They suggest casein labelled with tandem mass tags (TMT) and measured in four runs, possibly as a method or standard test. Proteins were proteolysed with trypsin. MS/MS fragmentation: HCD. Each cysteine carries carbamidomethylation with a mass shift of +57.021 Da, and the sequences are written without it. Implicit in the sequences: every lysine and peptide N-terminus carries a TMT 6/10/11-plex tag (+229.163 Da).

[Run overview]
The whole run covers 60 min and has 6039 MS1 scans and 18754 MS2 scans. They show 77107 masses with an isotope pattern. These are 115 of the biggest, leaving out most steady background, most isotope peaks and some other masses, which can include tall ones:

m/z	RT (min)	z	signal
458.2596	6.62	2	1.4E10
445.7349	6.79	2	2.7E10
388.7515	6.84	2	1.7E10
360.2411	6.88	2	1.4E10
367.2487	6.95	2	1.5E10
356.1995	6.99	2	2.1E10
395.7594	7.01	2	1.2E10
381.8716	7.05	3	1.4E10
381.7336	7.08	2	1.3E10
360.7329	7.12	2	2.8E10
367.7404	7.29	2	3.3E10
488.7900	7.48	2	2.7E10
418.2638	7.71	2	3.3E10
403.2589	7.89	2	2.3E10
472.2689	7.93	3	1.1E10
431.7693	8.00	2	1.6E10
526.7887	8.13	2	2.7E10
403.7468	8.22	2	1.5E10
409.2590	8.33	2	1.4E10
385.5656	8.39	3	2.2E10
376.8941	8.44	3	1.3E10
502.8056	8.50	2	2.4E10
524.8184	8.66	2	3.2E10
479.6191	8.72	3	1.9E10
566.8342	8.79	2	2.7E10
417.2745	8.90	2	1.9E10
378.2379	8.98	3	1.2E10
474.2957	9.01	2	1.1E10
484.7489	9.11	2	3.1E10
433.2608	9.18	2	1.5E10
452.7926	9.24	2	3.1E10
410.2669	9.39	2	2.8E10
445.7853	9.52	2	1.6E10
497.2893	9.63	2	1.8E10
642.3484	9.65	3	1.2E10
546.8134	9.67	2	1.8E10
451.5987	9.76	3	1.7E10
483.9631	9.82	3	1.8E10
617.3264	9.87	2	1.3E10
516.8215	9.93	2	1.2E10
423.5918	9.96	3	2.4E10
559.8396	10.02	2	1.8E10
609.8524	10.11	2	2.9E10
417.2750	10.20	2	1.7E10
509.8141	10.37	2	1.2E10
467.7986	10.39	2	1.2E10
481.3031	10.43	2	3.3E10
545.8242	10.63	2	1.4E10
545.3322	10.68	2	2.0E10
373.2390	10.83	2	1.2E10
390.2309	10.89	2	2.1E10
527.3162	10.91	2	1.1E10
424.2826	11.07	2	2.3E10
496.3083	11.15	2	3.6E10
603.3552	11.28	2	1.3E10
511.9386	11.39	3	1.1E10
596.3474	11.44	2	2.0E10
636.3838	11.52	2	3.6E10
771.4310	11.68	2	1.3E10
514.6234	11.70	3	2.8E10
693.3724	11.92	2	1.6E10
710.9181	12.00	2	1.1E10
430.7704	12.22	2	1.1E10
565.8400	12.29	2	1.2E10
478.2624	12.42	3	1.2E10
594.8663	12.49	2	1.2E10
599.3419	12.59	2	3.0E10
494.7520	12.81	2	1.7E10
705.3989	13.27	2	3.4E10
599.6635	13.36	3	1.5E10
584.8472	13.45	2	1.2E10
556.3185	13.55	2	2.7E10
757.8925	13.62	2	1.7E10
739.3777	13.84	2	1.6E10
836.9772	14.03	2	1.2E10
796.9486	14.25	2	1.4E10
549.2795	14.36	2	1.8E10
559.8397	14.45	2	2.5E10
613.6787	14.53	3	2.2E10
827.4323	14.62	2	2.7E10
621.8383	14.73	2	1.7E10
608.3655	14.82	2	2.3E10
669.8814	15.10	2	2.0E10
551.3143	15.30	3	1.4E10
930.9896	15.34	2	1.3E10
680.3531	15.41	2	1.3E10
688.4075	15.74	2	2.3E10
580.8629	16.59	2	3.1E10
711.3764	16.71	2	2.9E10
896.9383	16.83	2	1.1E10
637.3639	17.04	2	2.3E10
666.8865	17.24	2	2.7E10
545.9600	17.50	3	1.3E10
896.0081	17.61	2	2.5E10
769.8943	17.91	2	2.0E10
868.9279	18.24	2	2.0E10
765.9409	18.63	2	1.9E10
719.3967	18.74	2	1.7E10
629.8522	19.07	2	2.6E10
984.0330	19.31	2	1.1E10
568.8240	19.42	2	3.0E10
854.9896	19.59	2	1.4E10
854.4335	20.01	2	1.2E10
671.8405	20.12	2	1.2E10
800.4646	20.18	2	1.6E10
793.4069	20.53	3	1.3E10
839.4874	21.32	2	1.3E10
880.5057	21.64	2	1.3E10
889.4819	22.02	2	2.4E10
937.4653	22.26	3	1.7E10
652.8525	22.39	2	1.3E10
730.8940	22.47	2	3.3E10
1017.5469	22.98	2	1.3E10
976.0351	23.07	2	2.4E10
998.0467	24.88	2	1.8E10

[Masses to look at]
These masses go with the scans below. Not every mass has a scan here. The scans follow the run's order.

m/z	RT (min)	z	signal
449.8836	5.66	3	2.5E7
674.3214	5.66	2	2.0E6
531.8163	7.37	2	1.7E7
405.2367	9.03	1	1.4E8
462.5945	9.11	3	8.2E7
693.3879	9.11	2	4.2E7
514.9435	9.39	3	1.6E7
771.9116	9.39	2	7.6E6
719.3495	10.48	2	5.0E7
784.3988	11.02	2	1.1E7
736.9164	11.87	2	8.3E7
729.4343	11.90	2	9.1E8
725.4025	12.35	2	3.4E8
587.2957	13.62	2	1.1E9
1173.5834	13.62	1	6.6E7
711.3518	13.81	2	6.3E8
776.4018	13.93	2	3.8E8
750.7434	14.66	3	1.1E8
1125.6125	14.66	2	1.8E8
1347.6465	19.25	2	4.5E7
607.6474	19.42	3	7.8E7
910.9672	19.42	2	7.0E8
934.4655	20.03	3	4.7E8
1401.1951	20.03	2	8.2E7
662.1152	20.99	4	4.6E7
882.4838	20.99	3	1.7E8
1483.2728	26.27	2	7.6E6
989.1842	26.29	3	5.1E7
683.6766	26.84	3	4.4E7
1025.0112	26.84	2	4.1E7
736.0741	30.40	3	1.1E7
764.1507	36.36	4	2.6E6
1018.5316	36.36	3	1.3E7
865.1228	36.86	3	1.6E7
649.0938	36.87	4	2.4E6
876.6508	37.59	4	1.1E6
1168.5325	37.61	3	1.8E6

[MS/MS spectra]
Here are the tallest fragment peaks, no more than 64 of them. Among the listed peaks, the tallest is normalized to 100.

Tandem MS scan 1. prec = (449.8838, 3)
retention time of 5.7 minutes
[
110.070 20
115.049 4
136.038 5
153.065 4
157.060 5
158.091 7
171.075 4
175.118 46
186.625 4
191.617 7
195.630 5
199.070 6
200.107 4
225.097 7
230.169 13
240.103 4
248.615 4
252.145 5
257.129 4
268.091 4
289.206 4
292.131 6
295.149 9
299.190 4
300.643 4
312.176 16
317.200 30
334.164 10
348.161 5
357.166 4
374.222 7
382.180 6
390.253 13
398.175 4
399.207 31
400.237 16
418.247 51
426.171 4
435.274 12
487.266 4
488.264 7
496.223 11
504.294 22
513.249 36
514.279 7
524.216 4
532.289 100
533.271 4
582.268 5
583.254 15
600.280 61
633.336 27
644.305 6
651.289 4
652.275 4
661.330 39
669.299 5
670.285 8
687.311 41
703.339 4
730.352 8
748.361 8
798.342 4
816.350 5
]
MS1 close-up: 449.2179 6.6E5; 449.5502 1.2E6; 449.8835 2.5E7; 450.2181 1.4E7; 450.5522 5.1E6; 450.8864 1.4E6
First choice: STNESSNSHR
Probability correct: 0.99
Fragment assignments: [(532.289, "b3"), (600.280, "y5"), (418.247, "b2"), (175.118, "y1"), (687.311, "y6"), (661.330, "b4"), (513.249, "y4"), (399.207, "y3"), (317.200, "b1"), (633.336, "a4"), (504.294, "a3"), (110.070, "imm H"), (312.176, "y2"), (400.237, "b2-H2O"), (583.254, "y5-NH3"), (230.169, "intact tag"), (390.253, "a2"), (496.223, "y4-NH3"), (295.149, "y2-NH3"), (730.352, "b5-H2O"), (670.285, "y6-NH3"), (748.361, "b5"), (514.279, "b3-H2O"), (225.097, "internal-SH"), (158.091, "y1-NH3"), (382.180, "y3-NH3"), (292.131, "y5-NH3^2+"), (644.305, "b4-NH3"), (669.299, "y6-H2O"), (816.350, "y7"), (582.268, "y5-H2O"), (200.107, "y3^2+"), (798.342, "y7-H2O"), (248.615, "y4-NH3^2+"), (289.206, "a1"), (257.129, "y4^2+"), (300.643, "y5^2+"), (426.171, "internal-SNSH")]

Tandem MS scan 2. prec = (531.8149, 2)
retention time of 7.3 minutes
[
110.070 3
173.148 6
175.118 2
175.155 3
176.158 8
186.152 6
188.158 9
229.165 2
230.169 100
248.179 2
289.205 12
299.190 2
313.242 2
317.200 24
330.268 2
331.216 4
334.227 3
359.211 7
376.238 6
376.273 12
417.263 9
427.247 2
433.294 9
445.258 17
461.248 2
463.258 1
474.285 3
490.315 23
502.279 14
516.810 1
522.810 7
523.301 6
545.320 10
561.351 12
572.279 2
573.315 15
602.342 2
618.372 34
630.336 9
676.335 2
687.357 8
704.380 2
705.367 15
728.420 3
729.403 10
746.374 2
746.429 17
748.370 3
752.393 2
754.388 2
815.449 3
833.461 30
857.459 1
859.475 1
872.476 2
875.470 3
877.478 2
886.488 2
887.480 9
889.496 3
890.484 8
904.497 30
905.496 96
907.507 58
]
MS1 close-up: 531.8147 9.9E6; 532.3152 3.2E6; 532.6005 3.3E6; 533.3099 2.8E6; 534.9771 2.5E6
First choice: SQGAGGK
Probability correct: 0.99
Fragment assignments: [(230.169, "intact tag"), (618.372, "y5"), (317.200, "b1"), (490.315, "y3"), (445.258, "b2"), (746.429, "y6"), (573.315, "b4"), (502.279, "b3"), (376.273, "y1"), (289.205, "a1"), (561.351, "y4"), (545.320, "a4"), (729.403, "y6-NH3"), (630.336, "b5"), (417.263, "a2"), (433.294, "y2"), (687.357, "b6"), (522.810, "p-H2O^2+"), (523.301, "p-NH3^2+"), (474.285, "a3"), (427.247, "b2-H2O"), (602.342, "a5")]

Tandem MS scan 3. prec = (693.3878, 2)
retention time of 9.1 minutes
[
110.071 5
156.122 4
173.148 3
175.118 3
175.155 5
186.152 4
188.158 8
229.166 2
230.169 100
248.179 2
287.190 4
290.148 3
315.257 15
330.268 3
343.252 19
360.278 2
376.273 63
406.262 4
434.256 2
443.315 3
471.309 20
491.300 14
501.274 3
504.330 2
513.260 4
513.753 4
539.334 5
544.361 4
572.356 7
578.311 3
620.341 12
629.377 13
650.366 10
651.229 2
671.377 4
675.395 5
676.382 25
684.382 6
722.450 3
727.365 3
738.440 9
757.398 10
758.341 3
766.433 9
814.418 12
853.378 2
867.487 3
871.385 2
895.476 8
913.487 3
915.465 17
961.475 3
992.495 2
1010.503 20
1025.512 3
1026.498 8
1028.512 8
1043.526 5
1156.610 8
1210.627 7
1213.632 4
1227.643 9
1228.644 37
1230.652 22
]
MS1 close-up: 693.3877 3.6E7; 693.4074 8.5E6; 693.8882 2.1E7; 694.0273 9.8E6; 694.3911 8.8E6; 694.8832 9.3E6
First choice: LQTGHEDK
Probability correct: 0.99
Fragment assignments: [(230.169, "intact tag"), (376.273, "y1"), (471.309, "b2"), (1010.503, "b7"), (343.252, "b1"), (915.465, "y6"), (315.257, "a1"), (491.300, "y2"), (629.377, "b4"), (814.418, "y5"), (620.341, "y3"), (757.398, "y4"), (738.440, "a5"), (766.433, "b5"), (895.476, "b6"), (1026.498, "y7-NH3"), (572.356, "b3"), (684.382, "p-H2O^2+"), (1043.526, "y7"), (110.071, "imm H"), (544.361, "a3"), (513.260, "y7-H2O^2+"), (513.753, "y7-NH3^2+"), (1025.512, "y7-H2O"), (867.487, "a6"), (443.315, "a2"), (992.495, "b7-H2O")]

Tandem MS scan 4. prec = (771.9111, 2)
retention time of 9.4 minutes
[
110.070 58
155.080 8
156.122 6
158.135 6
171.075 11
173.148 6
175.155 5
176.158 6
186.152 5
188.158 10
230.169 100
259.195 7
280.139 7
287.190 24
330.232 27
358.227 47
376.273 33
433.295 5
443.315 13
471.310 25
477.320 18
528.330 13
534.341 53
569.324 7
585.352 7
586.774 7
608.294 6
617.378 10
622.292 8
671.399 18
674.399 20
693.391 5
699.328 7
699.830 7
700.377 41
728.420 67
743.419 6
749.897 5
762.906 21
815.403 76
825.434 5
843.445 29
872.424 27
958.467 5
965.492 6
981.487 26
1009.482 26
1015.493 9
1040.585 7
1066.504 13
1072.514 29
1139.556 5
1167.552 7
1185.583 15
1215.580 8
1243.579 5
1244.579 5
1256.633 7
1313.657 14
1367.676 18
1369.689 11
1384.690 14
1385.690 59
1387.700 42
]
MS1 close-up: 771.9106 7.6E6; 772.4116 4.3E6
First choice: GALGGDDGHGTK
Probability correct: 0.99
Fragment assignments: [(230.169, "intact tag"), (815.403, "b7"), (728.420, "y5"), (110.070, "imm H"), (534.341, "y3"), (358.227, "b2"), (700.377, "b6"), (376.273, "y1"), (1072.514, "y9"), (843.445, "y6"), (872.424, "b8"), (330.232, "a2"), (1009.482, "b9"), (981.487, "a9"), (471.310, "b3"), (287.190, "b1"), (762.906, "p-H2O^2+"), (477.320, "y2"), (671.399, "y4"), (1066.504, "b10"), (528.330, "b4"), (443.315, "a3"), (1015.493, "y8"), (259.195, "a1"), (585.352, "b5"), (1167.552, "b11"), (1256.633, "y11"), (958.467, "y7"), (1139.556, "a11"), (825.434, "y6-H2O")]

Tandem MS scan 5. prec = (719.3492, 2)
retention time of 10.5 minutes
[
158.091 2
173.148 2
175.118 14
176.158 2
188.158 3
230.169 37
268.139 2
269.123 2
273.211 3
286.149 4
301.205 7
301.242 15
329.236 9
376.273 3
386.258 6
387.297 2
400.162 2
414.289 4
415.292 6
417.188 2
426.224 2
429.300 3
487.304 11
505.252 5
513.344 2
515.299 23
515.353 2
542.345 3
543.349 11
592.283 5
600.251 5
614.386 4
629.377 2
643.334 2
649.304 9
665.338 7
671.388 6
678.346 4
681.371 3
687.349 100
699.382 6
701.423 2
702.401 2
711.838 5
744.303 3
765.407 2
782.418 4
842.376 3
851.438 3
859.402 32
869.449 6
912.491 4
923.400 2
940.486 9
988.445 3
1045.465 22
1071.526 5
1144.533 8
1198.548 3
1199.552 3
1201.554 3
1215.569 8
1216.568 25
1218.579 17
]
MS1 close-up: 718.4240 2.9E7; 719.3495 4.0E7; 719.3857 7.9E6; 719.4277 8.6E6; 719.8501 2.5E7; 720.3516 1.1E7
First choice: VGEPSM(+15.99)SAMQR
Probability correct: 0.99
Fragment assignments: [(687.349, "p-CH4SO^2+"), (230.169, "intact tag"), (859.402, "y8-CH4SO"), (515.299, "b3"), (1045.465, "y10-CH4SO"), (301.242, "a1"), (175.118, "y1"), (487.304, "a3"), (940.486, "b8-CH4SO"), (329.236, "b1"), (386.258, "b2"), (699.382, "b5"), (671.388, "a5"), (869.449, "b7-CH4SO"), (505.252, "y4"), (592.283, "y5"), (1071.526, "b9-CH4SO"), (286.149, "y2-NH3"), (782.418, "b6-CH4SO"), (681.371, "b5-H2O"), (988.445, "y9-CH4SO"), (158.091, "y1-NH3"), (923.400, "y8"), (417.188, "y3-NH3")]

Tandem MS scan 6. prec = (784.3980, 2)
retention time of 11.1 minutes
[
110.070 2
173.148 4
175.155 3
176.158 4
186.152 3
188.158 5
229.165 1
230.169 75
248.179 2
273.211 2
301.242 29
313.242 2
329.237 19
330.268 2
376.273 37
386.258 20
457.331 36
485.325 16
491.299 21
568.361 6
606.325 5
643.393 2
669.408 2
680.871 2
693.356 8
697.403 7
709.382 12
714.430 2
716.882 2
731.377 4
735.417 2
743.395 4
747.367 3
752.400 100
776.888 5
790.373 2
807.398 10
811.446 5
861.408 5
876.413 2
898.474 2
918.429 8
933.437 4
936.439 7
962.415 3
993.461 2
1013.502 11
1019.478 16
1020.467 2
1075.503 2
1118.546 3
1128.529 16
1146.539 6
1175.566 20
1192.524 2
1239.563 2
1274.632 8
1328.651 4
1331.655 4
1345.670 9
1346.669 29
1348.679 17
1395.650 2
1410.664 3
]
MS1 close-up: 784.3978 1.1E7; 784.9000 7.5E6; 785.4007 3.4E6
First choice: VGVM(+15.99)ENSDDK
Probability correct: 0.99
Fragment assignments: [(752.400, "p-CH4SO^2+"), (230.169, "intact tag"), (376.273, "y1"), (457.331, "a3"), (301.242, "a1"), (491.299, "y2"), (1175.566, "y9-CH4SO"), (386.258, "b2"), (329.237, "b1"), (1019.478, "y7-CH4SO"), (485.325, "b3"), (1128.529, "b9-CH4SO"), (1013.502, "b8-CH4SO"), (807.398, "y5"), (693.356, "y4"), (918.429, "y6-H2O"), (936.439, "y6"), (697.403, "b5-CH4SO"), (568.361, "b4-CH4SO"), (606.325, "y3"), (811.446, "b6-CH4SO"), (743.395, "b5-H2O"), (1118.546, "y8-CH4SO"), (898.474, "b7-CH4SO"), (790.373, "y5-NH3"), (1239.563, "y9"), (1192.524, "b9")]

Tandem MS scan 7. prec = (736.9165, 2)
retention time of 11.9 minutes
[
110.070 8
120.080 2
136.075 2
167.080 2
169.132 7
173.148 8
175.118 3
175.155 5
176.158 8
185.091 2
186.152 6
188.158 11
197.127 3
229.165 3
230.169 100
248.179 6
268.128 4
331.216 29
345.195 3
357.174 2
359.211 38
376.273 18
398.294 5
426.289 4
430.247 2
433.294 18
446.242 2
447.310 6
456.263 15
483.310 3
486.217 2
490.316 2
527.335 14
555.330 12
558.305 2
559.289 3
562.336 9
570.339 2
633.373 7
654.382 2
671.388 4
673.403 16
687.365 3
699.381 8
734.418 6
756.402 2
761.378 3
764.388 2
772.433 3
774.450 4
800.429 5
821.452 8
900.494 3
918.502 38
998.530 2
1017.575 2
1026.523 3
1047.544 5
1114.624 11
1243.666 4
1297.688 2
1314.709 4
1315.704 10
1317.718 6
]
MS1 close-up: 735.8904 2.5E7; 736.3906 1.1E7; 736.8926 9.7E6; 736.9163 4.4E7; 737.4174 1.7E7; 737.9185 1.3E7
First choice: EPVPSTAEGK
Probability correct: 0.99
Fragment assignments: [(230.169, "intact tag"), (359.211, "b1"), (918.502, "y7"), (331.216, "a1"), (376.273, "y1"), (433.294, "y2"), (456.263, "b2"), (527.335, "a3"), (555.330, "b3"), (1114.624, "y9"), (562.336, "y3"), (821.452, "y6"), (169.132, "internal-PV-CO"), (633.373, "y4"), (734.418, "y5"), (197.127, "internal-PV"), (900.494, "y7-H2O"), (185.091, "internal-PS"), (1017.575, "y8"), (357.174, "internal-PSTA"), (486.217, "internal-PSTAE"), (167.080, "internal-PS-H2O")]

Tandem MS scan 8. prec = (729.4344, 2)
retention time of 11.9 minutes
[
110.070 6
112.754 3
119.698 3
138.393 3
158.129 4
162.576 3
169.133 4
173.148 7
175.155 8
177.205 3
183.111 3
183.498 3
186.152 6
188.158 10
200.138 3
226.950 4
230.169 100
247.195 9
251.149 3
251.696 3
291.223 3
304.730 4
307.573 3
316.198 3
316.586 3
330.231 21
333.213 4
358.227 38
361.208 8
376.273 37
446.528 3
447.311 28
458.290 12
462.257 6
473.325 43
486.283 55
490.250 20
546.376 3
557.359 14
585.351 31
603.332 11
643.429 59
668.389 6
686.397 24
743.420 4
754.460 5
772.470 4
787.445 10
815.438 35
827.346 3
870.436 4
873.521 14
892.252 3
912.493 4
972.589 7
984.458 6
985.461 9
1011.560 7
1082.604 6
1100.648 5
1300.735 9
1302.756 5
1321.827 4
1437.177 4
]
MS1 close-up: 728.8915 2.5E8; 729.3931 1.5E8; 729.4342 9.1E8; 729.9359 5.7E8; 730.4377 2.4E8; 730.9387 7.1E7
First choice: QQVTEPVAK
Probability correct: 0.99
Fragment assignments: [(230.169, "intact tag"), (643.429, "y4"), (486.283, "b2"), (358.227, "b1"), (376.273, "y1"), (815.438, "b5"), (585.351, "b3"), (447.311, "y2"), (686.397, "b4"), (330.231, "a1"), (557.359, "a3"), (873.521, "y6"), (458.290, "a2"), (787.445, "a5"), (1011.560, "b7"), (972.589, "y7"), (668.389, "b4-H2O"), (1082.604, "b8"), (754.460, "y5-H2O"), (1100.648, "y8"), (912.493, "b6"), (772.470, "y5"), (546.376, "y3")]

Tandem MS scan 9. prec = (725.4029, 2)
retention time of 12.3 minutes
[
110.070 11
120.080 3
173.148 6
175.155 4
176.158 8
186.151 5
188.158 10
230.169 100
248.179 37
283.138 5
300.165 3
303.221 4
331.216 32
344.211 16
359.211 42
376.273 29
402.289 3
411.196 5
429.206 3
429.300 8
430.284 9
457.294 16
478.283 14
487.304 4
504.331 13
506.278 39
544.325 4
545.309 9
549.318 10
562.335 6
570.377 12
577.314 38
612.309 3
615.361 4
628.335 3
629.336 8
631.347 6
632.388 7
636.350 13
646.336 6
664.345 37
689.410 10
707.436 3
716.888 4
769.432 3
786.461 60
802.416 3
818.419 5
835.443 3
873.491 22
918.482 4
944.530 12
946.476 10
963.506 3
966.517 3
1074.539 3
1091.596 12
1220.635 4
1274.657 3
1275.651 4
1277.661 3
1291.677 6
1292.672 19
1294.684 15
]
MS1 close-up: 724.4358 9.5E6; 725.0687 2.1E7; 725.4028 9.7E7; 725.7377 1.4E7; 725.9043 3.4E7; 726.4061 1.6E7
First choice: EFASPGQQK
Probability correct: 0.99
Fragment assignments: [(230.169, "intact tag"), (786.461, "y5"), (359.211, "b1"), (506.278, "b2"), (577.314, "b3"), (664.345, "b4"), (331.216, "a1"), (376.273, "y1"), (873.491, "y6"), (478.283, "a2"), (504.331, "y2"), (636.350, "a4"), (944.530, "y7"), (1091.596, "y8"), (549.318, "a3"), (946.476, "b7"), (689.410, "y4"), (632.388, "y3"), (646.336, "b4-H2O"), (818.419, "b6"), (411.196, "internal-PGQQ"), (283.138, "internal-PGQ"), (918.482, "a7"), (716.888, "p-NH3^2+"), (615.361, "y3-NH3"), (487.304, "y2-NH3"), (1074.539, "b8"), (769.432, "y5-NH3"), (120.080, "imm F")]

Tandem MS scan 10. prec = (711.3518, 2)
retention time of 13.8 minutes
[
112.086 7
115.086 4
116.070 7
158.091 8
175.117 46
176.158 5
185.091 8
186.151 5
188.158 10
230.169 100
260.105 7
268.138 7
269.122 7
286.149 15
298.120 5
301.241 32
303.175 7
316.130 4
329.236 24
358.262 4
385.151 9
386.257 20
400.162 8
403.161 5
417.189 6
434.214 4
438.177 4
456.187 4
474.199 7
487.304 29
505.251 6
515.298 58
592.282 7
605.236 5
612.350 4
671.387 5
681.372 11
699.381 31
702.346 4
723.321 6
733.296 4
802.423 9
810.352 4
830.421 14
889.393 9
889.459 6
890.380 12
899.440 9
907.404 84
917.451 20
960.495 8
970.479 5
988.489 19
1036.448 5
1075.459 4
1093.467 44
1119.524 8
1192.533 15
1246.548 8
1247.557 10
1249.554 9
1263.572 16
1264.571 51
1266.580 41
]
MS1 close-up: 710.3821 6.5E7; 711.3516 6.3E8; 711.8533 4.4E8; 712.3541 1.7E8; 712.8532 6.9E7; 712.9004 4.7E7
Relative to scan 5, this peptide measures about 15.99 Da lighter. The peaks in common include scan 5's b1, b2, b3, b5, y1, y4 and y5. Shifted by that mass: that scan's y8 to 907.404.
First choice: VGEPSMSAMQR
Probability correct: 0.99
Fragment assignments: [(230.169, "intact tag"), (907.404, "y8"), (515.298, "b3"), (175.117, "y1"), (1093.467, "y10"), (301.241, "a1"), (699.381, "b5"), (487.304, "a3"), (329.236, "b1"), (917.451, "b7"), (386.257, "b2"), (988.489, "b8"), (286.149, "y2-NH3"), (830.421, "b6"), (890.380, "y8-NH3"), (681.372, "b5-H2O"), (889.393, "y8-H2O"), (899.440, "b7-H2O"), (802.423, "a6"), (960.495, "a8"), (1119.524, "b9"), (185.091, "internal-PS"), (158.091, "y1-NH3"), (592.282, "y5"), (260.105, "internal-MQ"), (303.175, "y2"), (112.086, "imm R-NH3"), (474.199, "internal-PSMSA"), (505.251, "y4"), (417.189, "y3-NH3"), (723.321, "y6"), (889.459, "a7"), (403.161, "internal-PSMS"), (1036.448, "y9"), (298.120, "internal-PSM-H2O"), (605.236, "internal-PSMSAM"), (970.479, "b8-H2O"), (671.387, "a5"), (702.346, "p-H2O^2+"), (612.350, "b4"), (316.130, "internal-PSM"), (810.352, "y7"), (1075.459, "y10-H2O"), (434.214, "y3"), (358.262, "a2")]

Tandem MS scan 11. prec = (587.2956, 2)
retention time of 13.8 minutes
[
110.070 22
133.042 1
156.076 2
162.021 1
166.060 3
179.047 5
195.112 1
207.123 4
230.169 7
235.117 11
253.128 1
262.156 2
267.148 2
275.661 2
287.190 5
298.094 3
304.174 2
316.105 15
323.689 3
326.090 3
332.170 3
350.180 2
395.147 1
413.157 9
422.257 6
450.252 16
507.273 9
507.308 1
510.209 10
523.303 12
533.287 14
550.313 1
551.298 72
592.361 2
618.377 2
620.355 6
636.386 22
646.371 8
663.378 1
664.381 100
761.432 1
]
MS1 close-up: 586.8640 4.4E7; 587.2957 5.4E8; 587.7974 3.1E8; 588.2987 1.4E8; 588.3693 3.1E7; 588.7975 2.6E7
First choice: GYTLPPHC
Probability correct: 0.99
Fragment assignments: [(664.381, "b4"), (551.298, "b3"), (636.386, "a4"), (110.070, "imm H"), (450.252, "b2"), (316.105, "y2"), (533.287, "b3-H2O"), (523.303, "a3"), (235.117, "internal-PH"), (510.209, "y4"), (413.157, "y3"), (646.371, "b4-H2O"), (230.169, "intact tag"), (422.257, "a2"), (287.190, "b1"), (179.047, "y1"), (207.123, "internal-PH-CO"), (298.094, "y2-H2O"), (332.170, "internal-PPH"), (761.432, "b5"), (395.147, "y3-H2O"), (133.042, "imm C(cam)"), (195.112, "internal-PP")]

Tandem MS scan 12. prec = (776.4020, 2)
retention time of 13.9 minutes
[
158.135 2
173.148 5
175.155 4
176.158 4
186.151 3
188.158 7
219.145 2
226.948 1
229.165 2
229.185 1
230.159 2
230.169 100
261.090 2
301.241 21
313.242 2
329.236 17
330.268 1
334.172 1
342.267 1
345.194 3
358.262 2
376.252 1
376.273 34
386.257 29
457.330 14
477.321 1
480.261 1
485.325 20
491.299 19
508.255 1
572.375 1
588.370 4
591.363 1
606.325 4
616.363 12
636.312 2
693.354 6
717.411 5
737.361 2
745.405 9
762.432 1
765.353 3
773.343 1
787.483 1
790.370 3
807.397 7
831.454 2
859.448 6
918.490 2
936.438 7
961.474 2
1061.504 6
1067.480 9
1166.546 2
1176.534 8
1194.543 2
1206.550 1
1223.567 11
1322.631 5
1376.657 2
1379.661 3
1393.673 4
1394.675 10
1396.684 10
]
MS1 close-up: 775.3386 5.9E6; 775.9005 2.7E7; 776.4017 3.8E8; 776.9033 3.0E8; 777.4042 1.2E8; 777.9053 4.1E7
Relative to scan 6, this peptide measures about 15.99 Da lighter. Shared peaks include scan 6's b2, b3, y1, y2, y3, y4, y5 and y6. Moved by the same mass: that scan's b9 to 1176.534, y9 to 1223.567.
First choice: VGVMENSDDK
Probability correct: 0.99
Fragment assignments: [(230.169, "intact tag"), (376.273, "y1"), (386.257, "b2"), (301.241, "a1"), (485.325, "b3"), (491.299, "y2"), (329.236, "b1"), (457.330, "a3"), (616.363, "b4"), (1223.567, "y9"), (745.405, "b5"), (1067.480, "y7"), (1176.534, "b9"), (807.397, "y5"), (936.438, "y6"), (693.354, "y4"), (1061.504, "b8"), (859.448, "b6"), (717.411, "a5"), (606.325, "y3"), (588.370, "a4"), (790.370, "y5-NH3"), (1166.546, "y8"), (831.454, "a6"), (261.090, "internal-ME"), (358.262, "a2"), (1206.550, "y9-NH3")]

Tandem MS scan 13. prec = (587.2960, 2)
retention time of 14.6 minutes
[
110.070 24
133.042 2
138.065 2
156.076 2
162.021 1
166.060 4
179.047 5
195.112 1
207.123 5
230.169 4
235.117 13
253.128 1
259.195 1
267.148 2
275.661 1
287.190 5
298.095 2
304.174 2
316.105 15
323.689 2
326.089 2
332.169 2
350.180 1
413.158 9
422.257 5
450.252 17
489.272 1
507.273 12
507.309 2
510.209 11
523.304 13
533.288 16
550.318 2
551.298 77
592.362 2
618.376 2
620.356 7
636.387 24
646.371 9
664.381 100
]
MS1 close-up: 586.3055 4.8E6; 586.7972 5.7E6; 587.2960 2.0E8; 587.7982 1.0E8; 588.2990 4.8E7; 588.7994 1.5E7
The same precursor as scan 11. Shared peaks include that scan's b1, b2, b3, b4, y1, y2, y3 and y4.
First choice: GYTLPPHC
Probability correct: 0.99
Fragment assignments: [(664.381, "b4"), (551.298, "b3"), (110.070, "imm H"), (636.387, "a4"), (450.252, "b2"), (533.288, "b3-H2O"), (316.105, "y2"), (235.117, "internal-PH"), (523.304, "a3"), (510.209, "y4"), (413.158, "y3"), (646.371, "b4-H2O"), (207.123, "internal-PH-CO"), (179.047, "y1"), (422.257, "a2"), (287.190, "b1"), (230.169, "intact tag"), (298.095, "y2-H2O"), (332.169, "internal-PPH"), (133.042, "imm C(cam)"), (195.112, "internal-PP"), (489.272, "b7-H2O^2+"), (259.195, "a1")]

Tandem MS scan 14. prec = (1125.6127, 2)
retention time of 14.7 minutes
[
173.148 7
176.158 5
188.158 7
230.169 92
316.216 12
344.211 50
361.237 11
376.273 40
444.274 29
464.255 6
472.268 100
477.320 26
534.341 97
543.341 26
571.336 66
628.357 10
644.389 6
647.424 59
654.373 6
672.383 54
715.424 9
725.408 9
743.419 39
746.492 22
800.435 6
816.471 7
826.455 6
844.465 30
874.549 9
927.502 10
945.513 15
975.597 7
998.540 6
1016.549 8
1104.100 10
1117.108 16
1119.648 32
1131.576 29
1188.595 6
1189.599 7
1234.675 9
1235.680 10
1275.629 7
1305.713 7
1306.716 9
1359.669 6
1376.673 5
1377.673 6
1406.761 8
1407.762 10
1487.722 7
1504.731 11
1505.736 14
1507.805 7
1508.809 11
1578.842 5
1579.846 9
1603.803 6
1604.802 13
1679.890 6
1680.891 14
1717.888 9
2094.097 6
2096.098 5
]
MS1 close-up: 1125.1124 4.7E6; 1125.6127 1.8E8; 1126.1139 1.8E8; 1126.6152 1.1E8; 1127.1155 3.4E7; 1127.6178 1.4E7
First choice: NQVTATTADGSTQVIGTK
Probability correct: 0.99
Fragment assignments: [(472.268, "b2"), (534.341, "y3"), (230.169, "intact tag"), (571.336, "b3"), (647.424, "y4"), (672.383, "b4"), (344.211, "b1"), (376.273, "y1"), (743.419, "b5"), (1119.648, "y9"), (844.465, "b6"), (1131.576, "b9"), (444.274, "a2"), (543.341, "a3"), (477.320, "y2"), (746.492, "y5"), (1117.108, "p-NH3^2+"), (945.513, "b7"), (1505.736, "b13 isotope"), (316.216, "a1"), (1504.731, "b13"), (1508.809, "y13 isotope"), (1407.762, "y12 isotope"), (927.502, "b7-H2O"), (1235.680, "y10 isotope"), (1234.675, "y10"), (874.549, "y6"), (1579.846, "y14 isotope"), (1306.716, "y11 isotope"), (725.408, "b5-H2O"), (715.424, "a5"), (1016.549, "b8"), (1406.761, "y12"), (975.597, "y7"), (816.471, "a6"), (1189.599, "b10 isotope"), (1507.805, "y13"), (1275.629, "b11"), (1305.713, "y11"), (826.455, "b6-H2O"), (1679.890, "y15"), (654.373, "b4-H2O"), (1188.595, "b10"), (1603.803, "b14"), (998.540, "b8-H2O"), (644.389, "a4"), (1377.673, "b12 isotope"), (1376.673, "b12"), (1578.842, "y14")]

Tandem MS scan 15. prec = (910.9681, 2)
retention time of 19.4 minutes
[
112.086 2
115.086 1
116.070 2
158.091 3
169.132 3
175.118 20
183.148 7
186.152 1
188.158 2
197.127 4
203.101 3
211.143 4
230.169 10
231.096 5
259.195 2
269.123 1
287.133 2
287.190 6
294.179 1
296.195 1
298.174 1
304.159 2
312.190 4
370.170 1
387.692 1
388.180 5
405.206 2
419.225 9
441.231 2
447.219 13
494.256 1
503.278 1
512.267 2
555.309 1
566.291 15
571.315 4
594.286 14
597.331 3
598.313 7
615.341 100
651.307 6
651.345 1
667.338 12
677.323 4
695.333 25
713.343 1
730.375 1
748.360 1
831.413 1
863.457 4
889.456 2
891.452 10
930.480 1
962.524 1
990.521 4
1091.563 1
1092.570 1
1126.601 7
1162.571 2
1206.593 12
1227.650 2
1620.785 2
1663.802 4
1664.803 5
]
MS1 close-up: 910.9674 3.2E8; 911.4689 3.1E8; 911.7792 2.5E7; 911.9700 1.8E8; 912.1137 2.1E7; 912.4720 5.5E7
First choice: GCFTPVVTDPITER
Probability correct: 0.99
Fragment assignments: [(615.341, "y5"), (695.333, "b4"), (175.118, "y1"), (566.291, "a3"), (594.286, "b3"), (447.219, "b2"), (667.338, "a4"), (1206.593, "b9"), (891.452, "b6"), (230.169, "intact tag"), (419.225, "a2"), (183.148, "internal-PI-CO"), (598.313, "y5-NH3"), (1126.601, "y10"), (287.190, "b1"), (388.180, "y3-NH3"), (231.096, "internal-TE"), (990.521, "b7"), (211.143, "internal-PI"), (677.323, "b4-H2O"), (863.457, "a6"), (197.127, "internal-PV"), (312.190, "internal-PIT"), (169.132, "internal-PV-CO"), (597.331, "y5-H2O"), (158.091, "y1-NH3"), (203.101, "internal-TE-CO"), (512.267, "internal-PVVTD"), (259.195, "a1"), (405.206, "y3"), (304.159, "y2"), (287.133, "y2-NH3"), (441.231, "internal-PITE"), (112.086, "imm R-NH3"), (1227.650, "y11"), (1092.570, "b8 isotope"), (930.480, "y8"), (1091.563, "b8"), (296.195, "internal-PVV"), (962.524, "a7"), (298.174, "internal-TPV"), (713.343, "y6-NH3"), (294.179, "internal-PIT-H2O"), (831.413, "y7")]

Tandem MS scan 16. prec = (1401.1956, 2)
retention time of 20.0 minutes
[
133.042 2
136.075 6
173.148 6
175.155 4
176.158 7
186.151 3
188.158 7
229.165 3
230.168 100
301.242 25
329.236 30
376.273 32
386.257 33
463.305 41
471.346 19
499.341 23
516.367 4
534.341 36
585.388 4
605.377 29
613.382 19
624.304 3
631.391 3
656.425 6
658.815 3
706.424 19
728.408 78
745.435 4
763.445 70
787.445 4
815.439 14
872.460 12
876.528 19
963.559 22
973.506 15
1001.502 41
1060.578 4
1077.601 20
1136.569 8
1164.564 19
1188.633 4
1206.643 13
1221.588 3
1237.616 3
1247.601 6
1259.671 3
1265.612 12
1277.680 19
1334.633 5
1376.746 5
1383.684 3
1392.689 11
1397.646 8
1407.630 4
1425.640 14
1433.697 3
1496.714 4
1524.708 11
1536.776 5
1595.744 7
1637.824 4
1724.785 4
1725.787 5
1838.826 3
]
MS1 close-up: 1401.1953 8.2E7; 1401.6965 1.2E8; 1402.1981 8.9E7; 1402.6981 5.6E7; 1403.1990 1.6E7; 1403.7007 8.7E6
First choice: VGINDSGEYTCVAENSIGTAASK
Probability correct: 0.99
Fragment assignments: [(230.168, "intact tag"), (728.408, "b5"), (763.445, "y6"), (1001.502, "b8"), (463.305, "y2"), (534.341, "y3"), (386.257, "b2"), (376.273, "y1"), (329.236, "b1"), (605.377, "y4"), (301.242, "a1"), (499.341, "b3"), (963.559, "y8"), (1077.601, "y9"), (471.346, "a3"), (1277.680, "y11"), (613.382, "b4"), (1164.564, "b9"), (876.528, "y7"), (706.424, "y5"), (973.506, "a8"), (815.439, "b6"), (1425.640, "b11"), (1206.643, "y10"), (872.460, "b7"), (1265.612, "b10"), (1392.689, "p-NH3^2+"), (1524.708, "b12"), (1136.569, "a9"), (1397.646, "a11"), (1595.744, "b13"), (1247.601, "b10-H2O"), (136.075, "imm Y"), (1536.776, "y13"), (1376.746, "y12"), (1725.787, "b14 isotope"), (1724.785, "b14"), (745.435, "y6-H2O"), (1496.714, "a12"), (1407.630, "b11-H2O"), (1637.824, "y14"), (787.445, "a6"), (585.388, "a4"), (1188.633, "y10-H2O"), (1060.578, "y9-NH3"), (1237.616, "a10"), (1838.826, "b15"), (1259.671, "y11-H2O"), (133.042, "imm C(cam)")]

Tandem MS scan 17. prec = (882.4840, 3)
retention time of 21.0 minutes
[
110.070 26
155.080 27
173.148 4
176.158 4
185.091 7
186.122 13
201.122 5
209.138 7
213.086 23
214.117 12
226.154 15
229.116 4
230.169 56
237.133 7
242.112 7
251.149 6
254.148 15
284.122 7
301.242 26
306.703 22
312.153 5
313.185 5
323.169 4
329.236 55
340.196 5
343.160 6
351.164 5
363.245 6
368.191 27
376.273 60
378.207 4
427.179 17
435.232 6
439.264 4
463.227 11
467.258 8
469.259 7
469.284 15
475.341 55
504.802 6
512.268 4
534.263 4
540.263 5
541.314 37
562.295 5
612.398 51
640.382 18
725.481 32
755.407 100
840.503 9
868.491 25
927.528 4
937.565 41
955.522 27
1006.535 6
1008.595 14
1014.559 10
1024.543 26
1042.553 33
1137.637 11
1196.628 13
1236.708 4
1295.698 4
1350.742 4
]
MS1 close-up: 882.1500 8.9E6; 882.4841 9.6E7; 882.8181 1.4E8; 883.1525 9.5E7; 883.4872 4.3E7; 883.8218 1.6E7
First choice: VPDVDISSPGVNVEAPDIHVK
Probability correct: 0.99
Fragment assignments: [(755.407, "b5"), (376.273, "y1"), (230.169, "intact tag"), (329.236, "b1"), (475.341, "y2"), (612.398, "y3"), (937.565, "y6"), (541.314, "b3"), (1042.553, "b8"), (725.481, "y4"), (368.191, "internal-PGVN"), (155.080, "internal-PG"), (955.522, "b7"), (110.070, "imm H"), (301.242, "a1"), (1024.543, "b8-H2O"), (868.491, "b6"), (213.086, "internal-PD"), (306.703, "y3^2+"), (640.382, "b4"), (427.179, "internal-PDVD"), (469.284, "y6^2+"), (254.148, "internal-PGV"), (1008.595, "y7"), (186.122, "internal-VN-CO"), (1196.628, "b10"), (214.117, "internal-VN"), (463.227, "internal-PDIH"), (1137.637, "y8"), (1014.559, "a8"), (840.503, "y5"), (467.258, "internal-PGVNV"), (209.138, "internal-HV-CO"), (185.091, "internal-SP"), (284.122, "internal-APD"), (242.112, "internal-SPG"), (237.133, "internal-HV"), (363.245, "y4^2+"), (343.160, "internal-NVE"), (504.802, "y7^2+"), (251.149, "internal-IH"), (562.295, "internal-PDIHV"), (313.185, "internal-VNV"), (201.122, "internal-IS"), (540.263, "internal-PDVDI"), (312.153, "internal-PDV"), (1350.742, "y10"), (1295.698, "b11"), (229.116, "internal-DI"), (1236.708, "y9"), (927.528, "a7")]

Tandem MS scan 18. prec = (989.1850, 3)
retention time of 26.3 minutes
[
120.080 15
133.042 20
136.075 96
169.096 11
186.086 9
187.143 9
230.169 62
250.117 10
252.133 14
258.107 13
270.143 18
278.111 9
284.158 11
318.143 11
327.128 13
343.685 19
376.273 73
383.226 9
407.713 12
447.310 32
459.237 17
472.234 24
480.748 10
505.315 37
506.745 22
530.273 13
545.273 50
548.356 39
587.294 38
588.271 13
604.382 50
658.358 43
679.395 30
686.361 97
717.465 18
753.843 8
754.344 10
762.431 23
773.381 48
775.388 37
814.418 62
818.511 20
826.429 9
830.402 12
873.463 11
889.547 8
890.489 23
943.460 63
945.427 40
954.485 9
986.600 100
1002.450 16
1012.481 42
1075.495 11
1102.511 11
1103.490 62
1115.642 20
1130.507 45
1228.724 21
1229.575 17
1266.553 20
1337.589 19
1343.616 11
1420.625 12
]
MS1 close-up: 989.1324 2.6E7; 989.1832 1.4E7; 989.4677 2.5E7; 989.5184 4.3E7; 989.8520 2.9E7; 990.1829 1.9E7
First choice: NDAGVQECYATLSVLEPATIVEK
Probability correct: 0.99
Fragment assignments: [(986.600, "y7"), (686.361, "b5"), (136.075, "imm Y"), (376.273, "y1"), (943.460, "b7"), (814.418, "b6"), (230.169, "intact tag"), (1103.490, "b8"), (604.382, "y3"), (587.294, "b4"), (505.315, "y2"), (1228.724, "y9"), (1115.642, "y8"), (133.042, "imm C(cam)"), (818.511, "y5"), (1266.553, "b9"), (1337.589, "b10"), (717.465, "y4"), (270.143, "internal-PAT"), (459.237, "b2"), (252.133, "internal-PAT-H2O"), (258.107, "internal-QE"), (530.273, "b3"), (1420.625, "b11-H2O"), (169.096, "internal-PA"), (1075.495, "a8"), (383.226, "internal-PATI"), (889.547, "y6")]

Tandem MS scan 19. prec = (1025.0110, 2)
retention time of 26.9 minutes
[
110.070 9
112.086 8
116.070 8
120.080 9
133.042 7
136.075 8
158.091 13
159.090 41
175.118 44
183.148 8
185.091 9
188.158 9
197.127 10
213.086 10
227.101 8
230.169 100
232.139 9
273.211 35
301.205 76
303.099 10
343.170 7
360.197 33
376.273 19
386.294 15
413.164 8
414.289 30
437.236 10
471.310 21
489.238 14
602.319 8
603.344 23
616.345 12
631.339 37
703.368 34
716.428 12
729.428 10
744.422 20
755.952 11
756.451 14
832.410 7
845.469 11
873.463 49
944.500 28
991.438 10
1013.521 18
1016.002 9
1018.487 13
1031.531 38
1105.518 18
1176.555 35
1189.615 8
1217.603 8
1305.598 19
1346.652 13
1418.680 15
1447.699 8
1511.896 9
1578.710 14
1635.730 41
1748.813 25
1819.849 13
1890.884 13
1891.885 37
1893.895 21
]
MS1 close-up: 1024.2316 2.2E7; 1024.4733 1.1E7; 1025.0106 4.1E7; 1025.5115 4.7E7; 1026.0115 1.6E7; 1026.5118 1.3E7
First choice: ALGCLEASWETIEQGR
Probability correct: 0.99
Fragment assignments: [(230.169, "intact tag"), (301.205, "b1"), (873.463, "b6"), (175.118, "y1"), (1635.730, "y14"), (159.090, "imm W"), (1031.531, "b8"), (631.339, "b4"), (273.211, "a1"), (1176.555, "y10"), (703.368, "y6"), (360.197, "y3"), (414.289, "b2"), (944.500, "b7"), (1748.813, "y15"), (603.344, "a4"), (471.310, "b3"), (744.422, "b5"), (1305.598, "y11"), (1105.518, "y9"), (1013.521, "b8-H2O"), (386.294, "a2"), (1418.680, "y12"), (489.238, "y4"), (1578.710, "y13"), (158.091, "y1-NH3"), (1018.487, "y8"), (1346.652, "b10"), (716.428, "a5"), (845.469, "a6"), (232.139, "y2"), (1016.002, "p-H2O^2+"), (1217.603, "b9"), (602.319, "y5"), (1447.699, "b11"), (1189.615, "a9"), (112.086, "imm R-NH3"), (832.410, "y7"), (343.170, "y3-NH3"), (133.042, "imm C(cam)")]

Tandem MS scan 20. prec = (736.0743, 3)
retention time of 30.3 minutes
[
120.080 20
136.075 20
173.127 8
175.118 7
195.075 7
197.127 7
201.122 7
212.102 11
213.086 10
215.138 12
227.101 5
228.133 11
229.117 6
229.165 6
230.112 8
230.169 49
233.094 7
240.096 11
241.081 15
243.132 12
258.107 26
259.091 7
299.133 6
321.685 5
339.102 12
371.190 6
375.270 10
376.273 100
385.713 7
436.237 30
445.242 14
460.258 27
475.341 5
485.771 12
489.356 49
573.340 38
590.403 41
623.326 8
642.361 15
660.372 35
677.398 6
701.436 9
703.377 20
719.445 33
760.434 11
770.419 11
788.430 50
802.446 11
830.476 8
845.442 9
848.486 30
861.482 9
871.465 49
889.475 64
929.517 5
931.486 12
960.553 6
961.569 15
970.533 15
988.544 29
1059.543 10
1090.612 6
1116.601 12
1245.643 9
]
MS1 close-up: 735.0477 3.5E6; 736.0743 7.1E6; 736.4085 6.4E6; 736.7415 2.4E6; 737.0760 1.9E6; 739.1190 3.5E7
First choice: TELSQTVQELEETLK
Probability correct: 0.99
Fragment assignments: [(376.273, "y1"), (889.475, "b6"), (788.430, "b5"), (230.169, "intact tag"), (489.356, "y2"), (871.465, "b6-H2O"), (590.403, "y3"), (573.340, "b3"), (660.372, "b4"), (719.445, "y4"), (848.486, "y5"), (988.544, "b7"), (460.258, "b2"), (258.107, "internal-QE"), (241.081, "internal-EE-H2O"), (970.533, "b7-H2O"), (961.569, "y6"), (642.361, "b4-H2O"), (1116.601, "b8"), (243.132, "internal-EL"), (215.138, "internal-TL"), (240.096, "internal-QE-H2O"), (770.419, "b5-H2O"), (228.133, "internal-VQ"), (212.102, "internal-QT-H2O"), (760.434, "a5"), (1245.643, "b9"), (861.482, "a6"), (701.436, "y4-H2O"), (230.112, "internal-QT"), (830.476, "y5-H2O"), (173.127, "internal-LS-CO"), (201.122, "internal-LS"), (259.091, "internal-EE"), (197.127, "internal-TL-H2O"), (960.553, "a7"), (1090.612, "y7"), (371.190, "internal-QEL")]

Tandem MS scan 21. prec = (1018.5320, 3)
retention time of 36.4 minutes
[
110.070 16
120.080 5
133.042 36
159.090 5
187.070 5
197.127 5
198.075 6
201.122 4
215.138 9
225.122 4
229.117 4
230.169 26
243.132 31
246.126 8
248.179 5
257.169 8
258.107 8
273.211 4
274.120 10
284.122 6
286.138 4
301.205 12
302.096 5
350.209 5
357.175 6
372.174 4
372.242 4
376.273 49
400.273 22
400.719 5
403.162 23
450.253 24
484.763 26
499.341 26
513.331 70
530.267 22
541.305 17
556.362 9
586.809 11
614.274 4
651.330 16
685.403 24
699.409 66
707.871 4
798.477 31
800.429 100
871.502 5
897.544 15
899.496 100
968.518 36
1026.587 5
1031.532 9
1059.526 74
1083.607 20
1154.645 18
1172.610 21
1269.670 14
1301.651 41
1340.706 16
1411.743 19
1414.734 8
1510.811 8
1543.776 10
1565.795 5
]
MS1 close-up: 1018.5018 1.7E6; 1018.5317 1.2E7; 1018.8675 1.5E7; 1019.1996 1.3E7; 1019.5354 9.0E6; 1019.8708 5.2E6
First choice: AVVGEDVCLELEVAADAGEVVWHK
Probability correct: 0.99
Fragment assignments: [(800.429, "b6"), (899.496, "b7"), (1059.526, "b8"), (513.331, "y2"), (699.409, "y3"), (376.273, "y1"), (1301.651, "b10"), (133.042, "imm C(cam)"), (243.132, "internal-LE"), (798.477, "y4"), (499.341, "b3"), (230.169, "intact tag"), (685.403, "b5"), (403.162, "internal-CLE"), (400.273, "b2"), (1172.610, "b9"), (1083.607, "y7"), (1411.743, "y11"), (1154.645, "y8"), (1340.706, "y10"), (110.070, "imm H"), (897.544, "y5"), (1269.670, "y9"), (301.205, "b1"), (274.120, "internal-CL"), (1543.776, "b12"), (1031.532, "a8"), (215.138, "internal-LE-CO"), (556.362, "b4"), (246.126, "internal-CL-CO"), (1414.734, "b11"), (1510.811, "y12"), (257.169, "y2^2+"), (258.107, "internal-AAD"), (357.175, "internal-VAAD"), (187.070, "internal-GE"), (1026.587, "y6"), (350.209, "y3^2+"), (159.090, "imm W"), (871.502, "a7"), (302.096, "internal-GED"), (286.138, "internal-VGE"), (201.122, "internal-EV-CO"), (225.122, "internal-LE-H2O"), (372.174, "internal-ELE"), (229.117, "internal-EV"), (273.211, "a1")]

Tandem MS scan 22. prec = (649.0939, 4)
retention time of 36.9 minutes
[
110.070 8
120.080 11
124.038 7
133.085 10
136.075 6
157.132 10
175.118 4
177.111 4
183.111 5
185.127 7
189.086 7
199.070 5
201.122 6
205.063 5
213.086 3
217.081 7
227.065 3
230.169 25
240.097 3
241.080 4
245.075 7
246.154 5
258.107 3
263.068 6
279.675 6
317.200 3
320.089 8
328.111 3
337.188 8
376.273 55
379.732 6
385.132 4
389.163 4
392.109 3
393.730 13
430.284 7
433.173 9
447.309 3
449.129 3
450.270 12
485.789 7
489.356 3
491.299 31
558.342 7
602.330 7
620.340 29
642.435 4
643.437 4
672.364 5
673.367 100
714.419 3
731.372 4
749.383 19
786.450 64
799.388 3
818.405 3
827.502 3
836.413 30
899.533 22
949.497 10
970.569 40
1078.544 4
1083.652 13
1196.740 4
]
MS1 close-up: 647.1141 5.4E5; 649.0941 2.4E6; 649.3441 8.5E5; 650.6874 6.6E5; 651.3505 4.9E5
First choice: SLQDIIAILGM(+15.99)DELSEEDK
Probability correct: 0.99
Fragment assignments: [(673.367, "b4"), (786.450, "b5"), (376.273, "y1"), (970.569, "b7"), (491.299, "y2"), (836.413, "y5"), (620.340, "y3"), (230.169, "intact tag"), (899.533, "b6"), (749.383, "y4"), (1083.652, "b8"), (949.497, "y6"), (157.132, "internal-IA-CO"), (433.173, "internal-LGM(+15.99)D"), (320.089, "internal-GM(+15.99)D"), (558.342, "b3"), (185.127, "internal-IA"), (430.284, "b2"), (217.081, "internal-SE"), (189.086, "internal-SE-CO"), (602.330, "y3-H2O"), (245.075, "internal-DE"), (201.122, "internal-LS"), (263.068, "internal-M(+15.99)D"), (199.070, "internal-SE-H2O"), (183.111, "internal-LS-H2O"), (205.063, "internal-GM(+15.99)"), (246.154, "y2^2+"), (731.372, "y4-H2O"), (1078.544, "y7"), (1196.740, "b9"), (449.129, "internal-GM(+15.99)DE"), (818.405, "y5-H2O"), (317.200, "b1"), (227.065, "internal-DE-H2O"), (392.109, "internal-M(+15.99)DE")]

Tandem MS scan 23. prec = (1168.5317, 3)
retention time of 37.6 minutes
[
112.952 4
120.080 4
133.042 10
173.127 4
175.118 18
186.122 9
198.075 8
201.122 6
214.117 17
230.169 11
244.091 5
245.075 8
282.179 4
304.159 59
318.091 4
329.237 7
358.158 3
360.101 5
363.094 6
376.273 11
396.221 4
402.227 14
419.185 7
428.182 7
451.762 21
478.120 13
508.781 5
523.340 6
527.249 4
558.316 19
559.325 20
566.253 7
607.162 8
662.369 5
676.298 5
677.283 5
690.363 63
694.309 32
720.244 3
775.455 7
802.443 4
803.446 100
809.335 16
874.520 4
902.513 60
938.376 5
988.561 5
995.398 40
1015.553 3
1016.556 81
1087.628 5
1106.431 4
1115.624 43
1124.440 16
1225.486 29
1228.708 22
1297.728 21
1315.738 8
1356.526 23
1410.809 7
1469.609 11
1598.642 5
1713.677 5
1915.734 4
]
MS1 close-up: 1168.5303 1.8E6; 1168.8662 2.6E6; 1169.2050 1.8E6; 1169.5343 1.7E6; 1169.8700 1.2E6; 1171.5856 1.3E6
First choice: VTEMLVNVLSICSDDELMTEGEDQFDER
Probability correct: 0.99
Fragment assignments: [(803.446, "b5"), (1016.556, "b7"), (690.363, "b4"), (902.513, "b6"), (304.159, "y2"), (1115.624, "b8"), (995.398, "y8"), (694.309, "y5"), (1225.486, "y10"), (1356.526, "y11"), (1228.708, "b9"), (1297.728, "b10-H2O"), (559.325, "b3"), (175.118, "y1"), (214.117, "internal-VN"), (1124.440, "y9"), (809.335, "y6"), (478.120, "internal-CSDD"), (1469.609, "y12"), (230.169, "intact tag"), (133.042, "imm C(cam)"), (186.122, "internal-VN-CO"), (1315.738, "b10"), (245.075, "internal-DE"), (1410.809, "b11-H2O"), (419.185, "y3"), (329.237, "b1"), (566.253, "y4"), (775.455, "a5"), (363.094, "internal-CSD"), (201.122, "internal-LS"), (1087.628, "a8"), (1598.642, "y13"), (676.298, "y5-H2O"), (244.091, "internal-DQ"), (677.283, "y5-NH3"), (360.101, "internal-DDE"), (988.561, "a7"), (938.376, "y7"), (1713.677, "y14"), (662.369, "a4"), (120.080, "imm F"), (874.520, "a6"), (173.127, "internal-LS-CO"), (318.091, "internal-SDD"), (1106.431, "y9-H2O"), (1915.734, "y16"), (358.158, "internal-DEL")]

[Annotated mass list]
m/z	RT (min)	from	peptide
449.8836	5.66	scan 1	STNESSNSHR
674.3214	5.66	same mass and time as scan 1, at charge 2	STNESSNSHR
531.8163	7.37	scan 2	SQGAGGK
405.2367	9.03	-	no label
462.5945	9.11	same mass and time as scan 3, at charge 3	LQTGHEDK
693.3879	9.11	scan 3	LQTGHEDK
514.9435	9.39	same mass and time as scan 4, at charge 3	GALGGDDGHGTK
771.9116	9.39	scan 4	GALGGDDGHGTK
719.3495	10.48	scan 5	VGEPSM(+15.99)SAMQR
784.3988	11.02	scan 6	VGVM(+15.99)ENSDDK
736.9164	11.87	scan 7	EPVPSTAEGK
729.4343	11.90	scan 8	QQVTEPVAK
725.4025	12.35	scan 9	EFASPGQQK
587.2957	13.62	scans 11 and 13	GYTLPPHC
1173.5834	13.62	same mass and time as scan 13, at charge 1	GYTLPPHC
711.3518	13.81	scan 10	VGEPSMSAMQR
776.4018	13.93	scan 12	VGVMENSDDK
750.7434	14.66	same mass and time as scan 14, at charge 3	NQVTATTADGSTQVIGTK
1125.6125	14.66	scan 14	NQVTATTADGSTQVIGTK
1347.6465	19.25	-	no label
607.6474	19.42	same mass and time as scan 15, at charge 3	GCFTPVVTDPITER
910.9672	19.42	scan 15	GCFTPVVTDPITER
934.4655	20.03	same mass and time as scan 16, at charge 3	VGINDSGEYTCVAENSIGTAASK
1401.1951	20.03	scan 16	VGINDSGEYTCVAENSIGTAASK
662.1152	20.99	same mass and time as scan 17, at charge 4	VPDVDISSPGVNVEAPDIHVK
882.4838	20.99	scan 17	VPDVDISSPGVNVEAPDIHVK
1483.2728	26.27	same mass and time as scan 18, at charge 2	NDAGVQECYATLSVLEPATIVEK
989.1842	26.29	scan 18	NDAGVQECYATLSVLEPATIVEK
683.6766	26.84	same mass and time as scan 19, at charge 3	ALGCLEASWETIEQGR
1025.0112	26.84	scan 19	ALGCLEASWETIEQGR
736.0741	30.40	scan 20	TELSQTVQELEETLK
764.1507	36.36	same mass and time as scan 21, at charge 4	AVVGEDVCLELEVAADAGEVVWHK
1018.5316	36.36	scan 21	AVVGEDVCLELEVAADAGEVVWHK
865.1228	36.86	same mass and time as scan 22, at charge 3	SLQDIIAILGM(+15.99)DELSEEDK
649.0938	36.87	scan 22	SLQDIIAILGM(+15.99)DELSEEDK
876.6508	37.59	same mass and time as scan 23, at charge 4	VTEMLVNVLSICSDDELMTEGEDQFDER
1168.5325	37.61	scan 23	VTEMLVNVLSICSDDELMTEGEDQFDER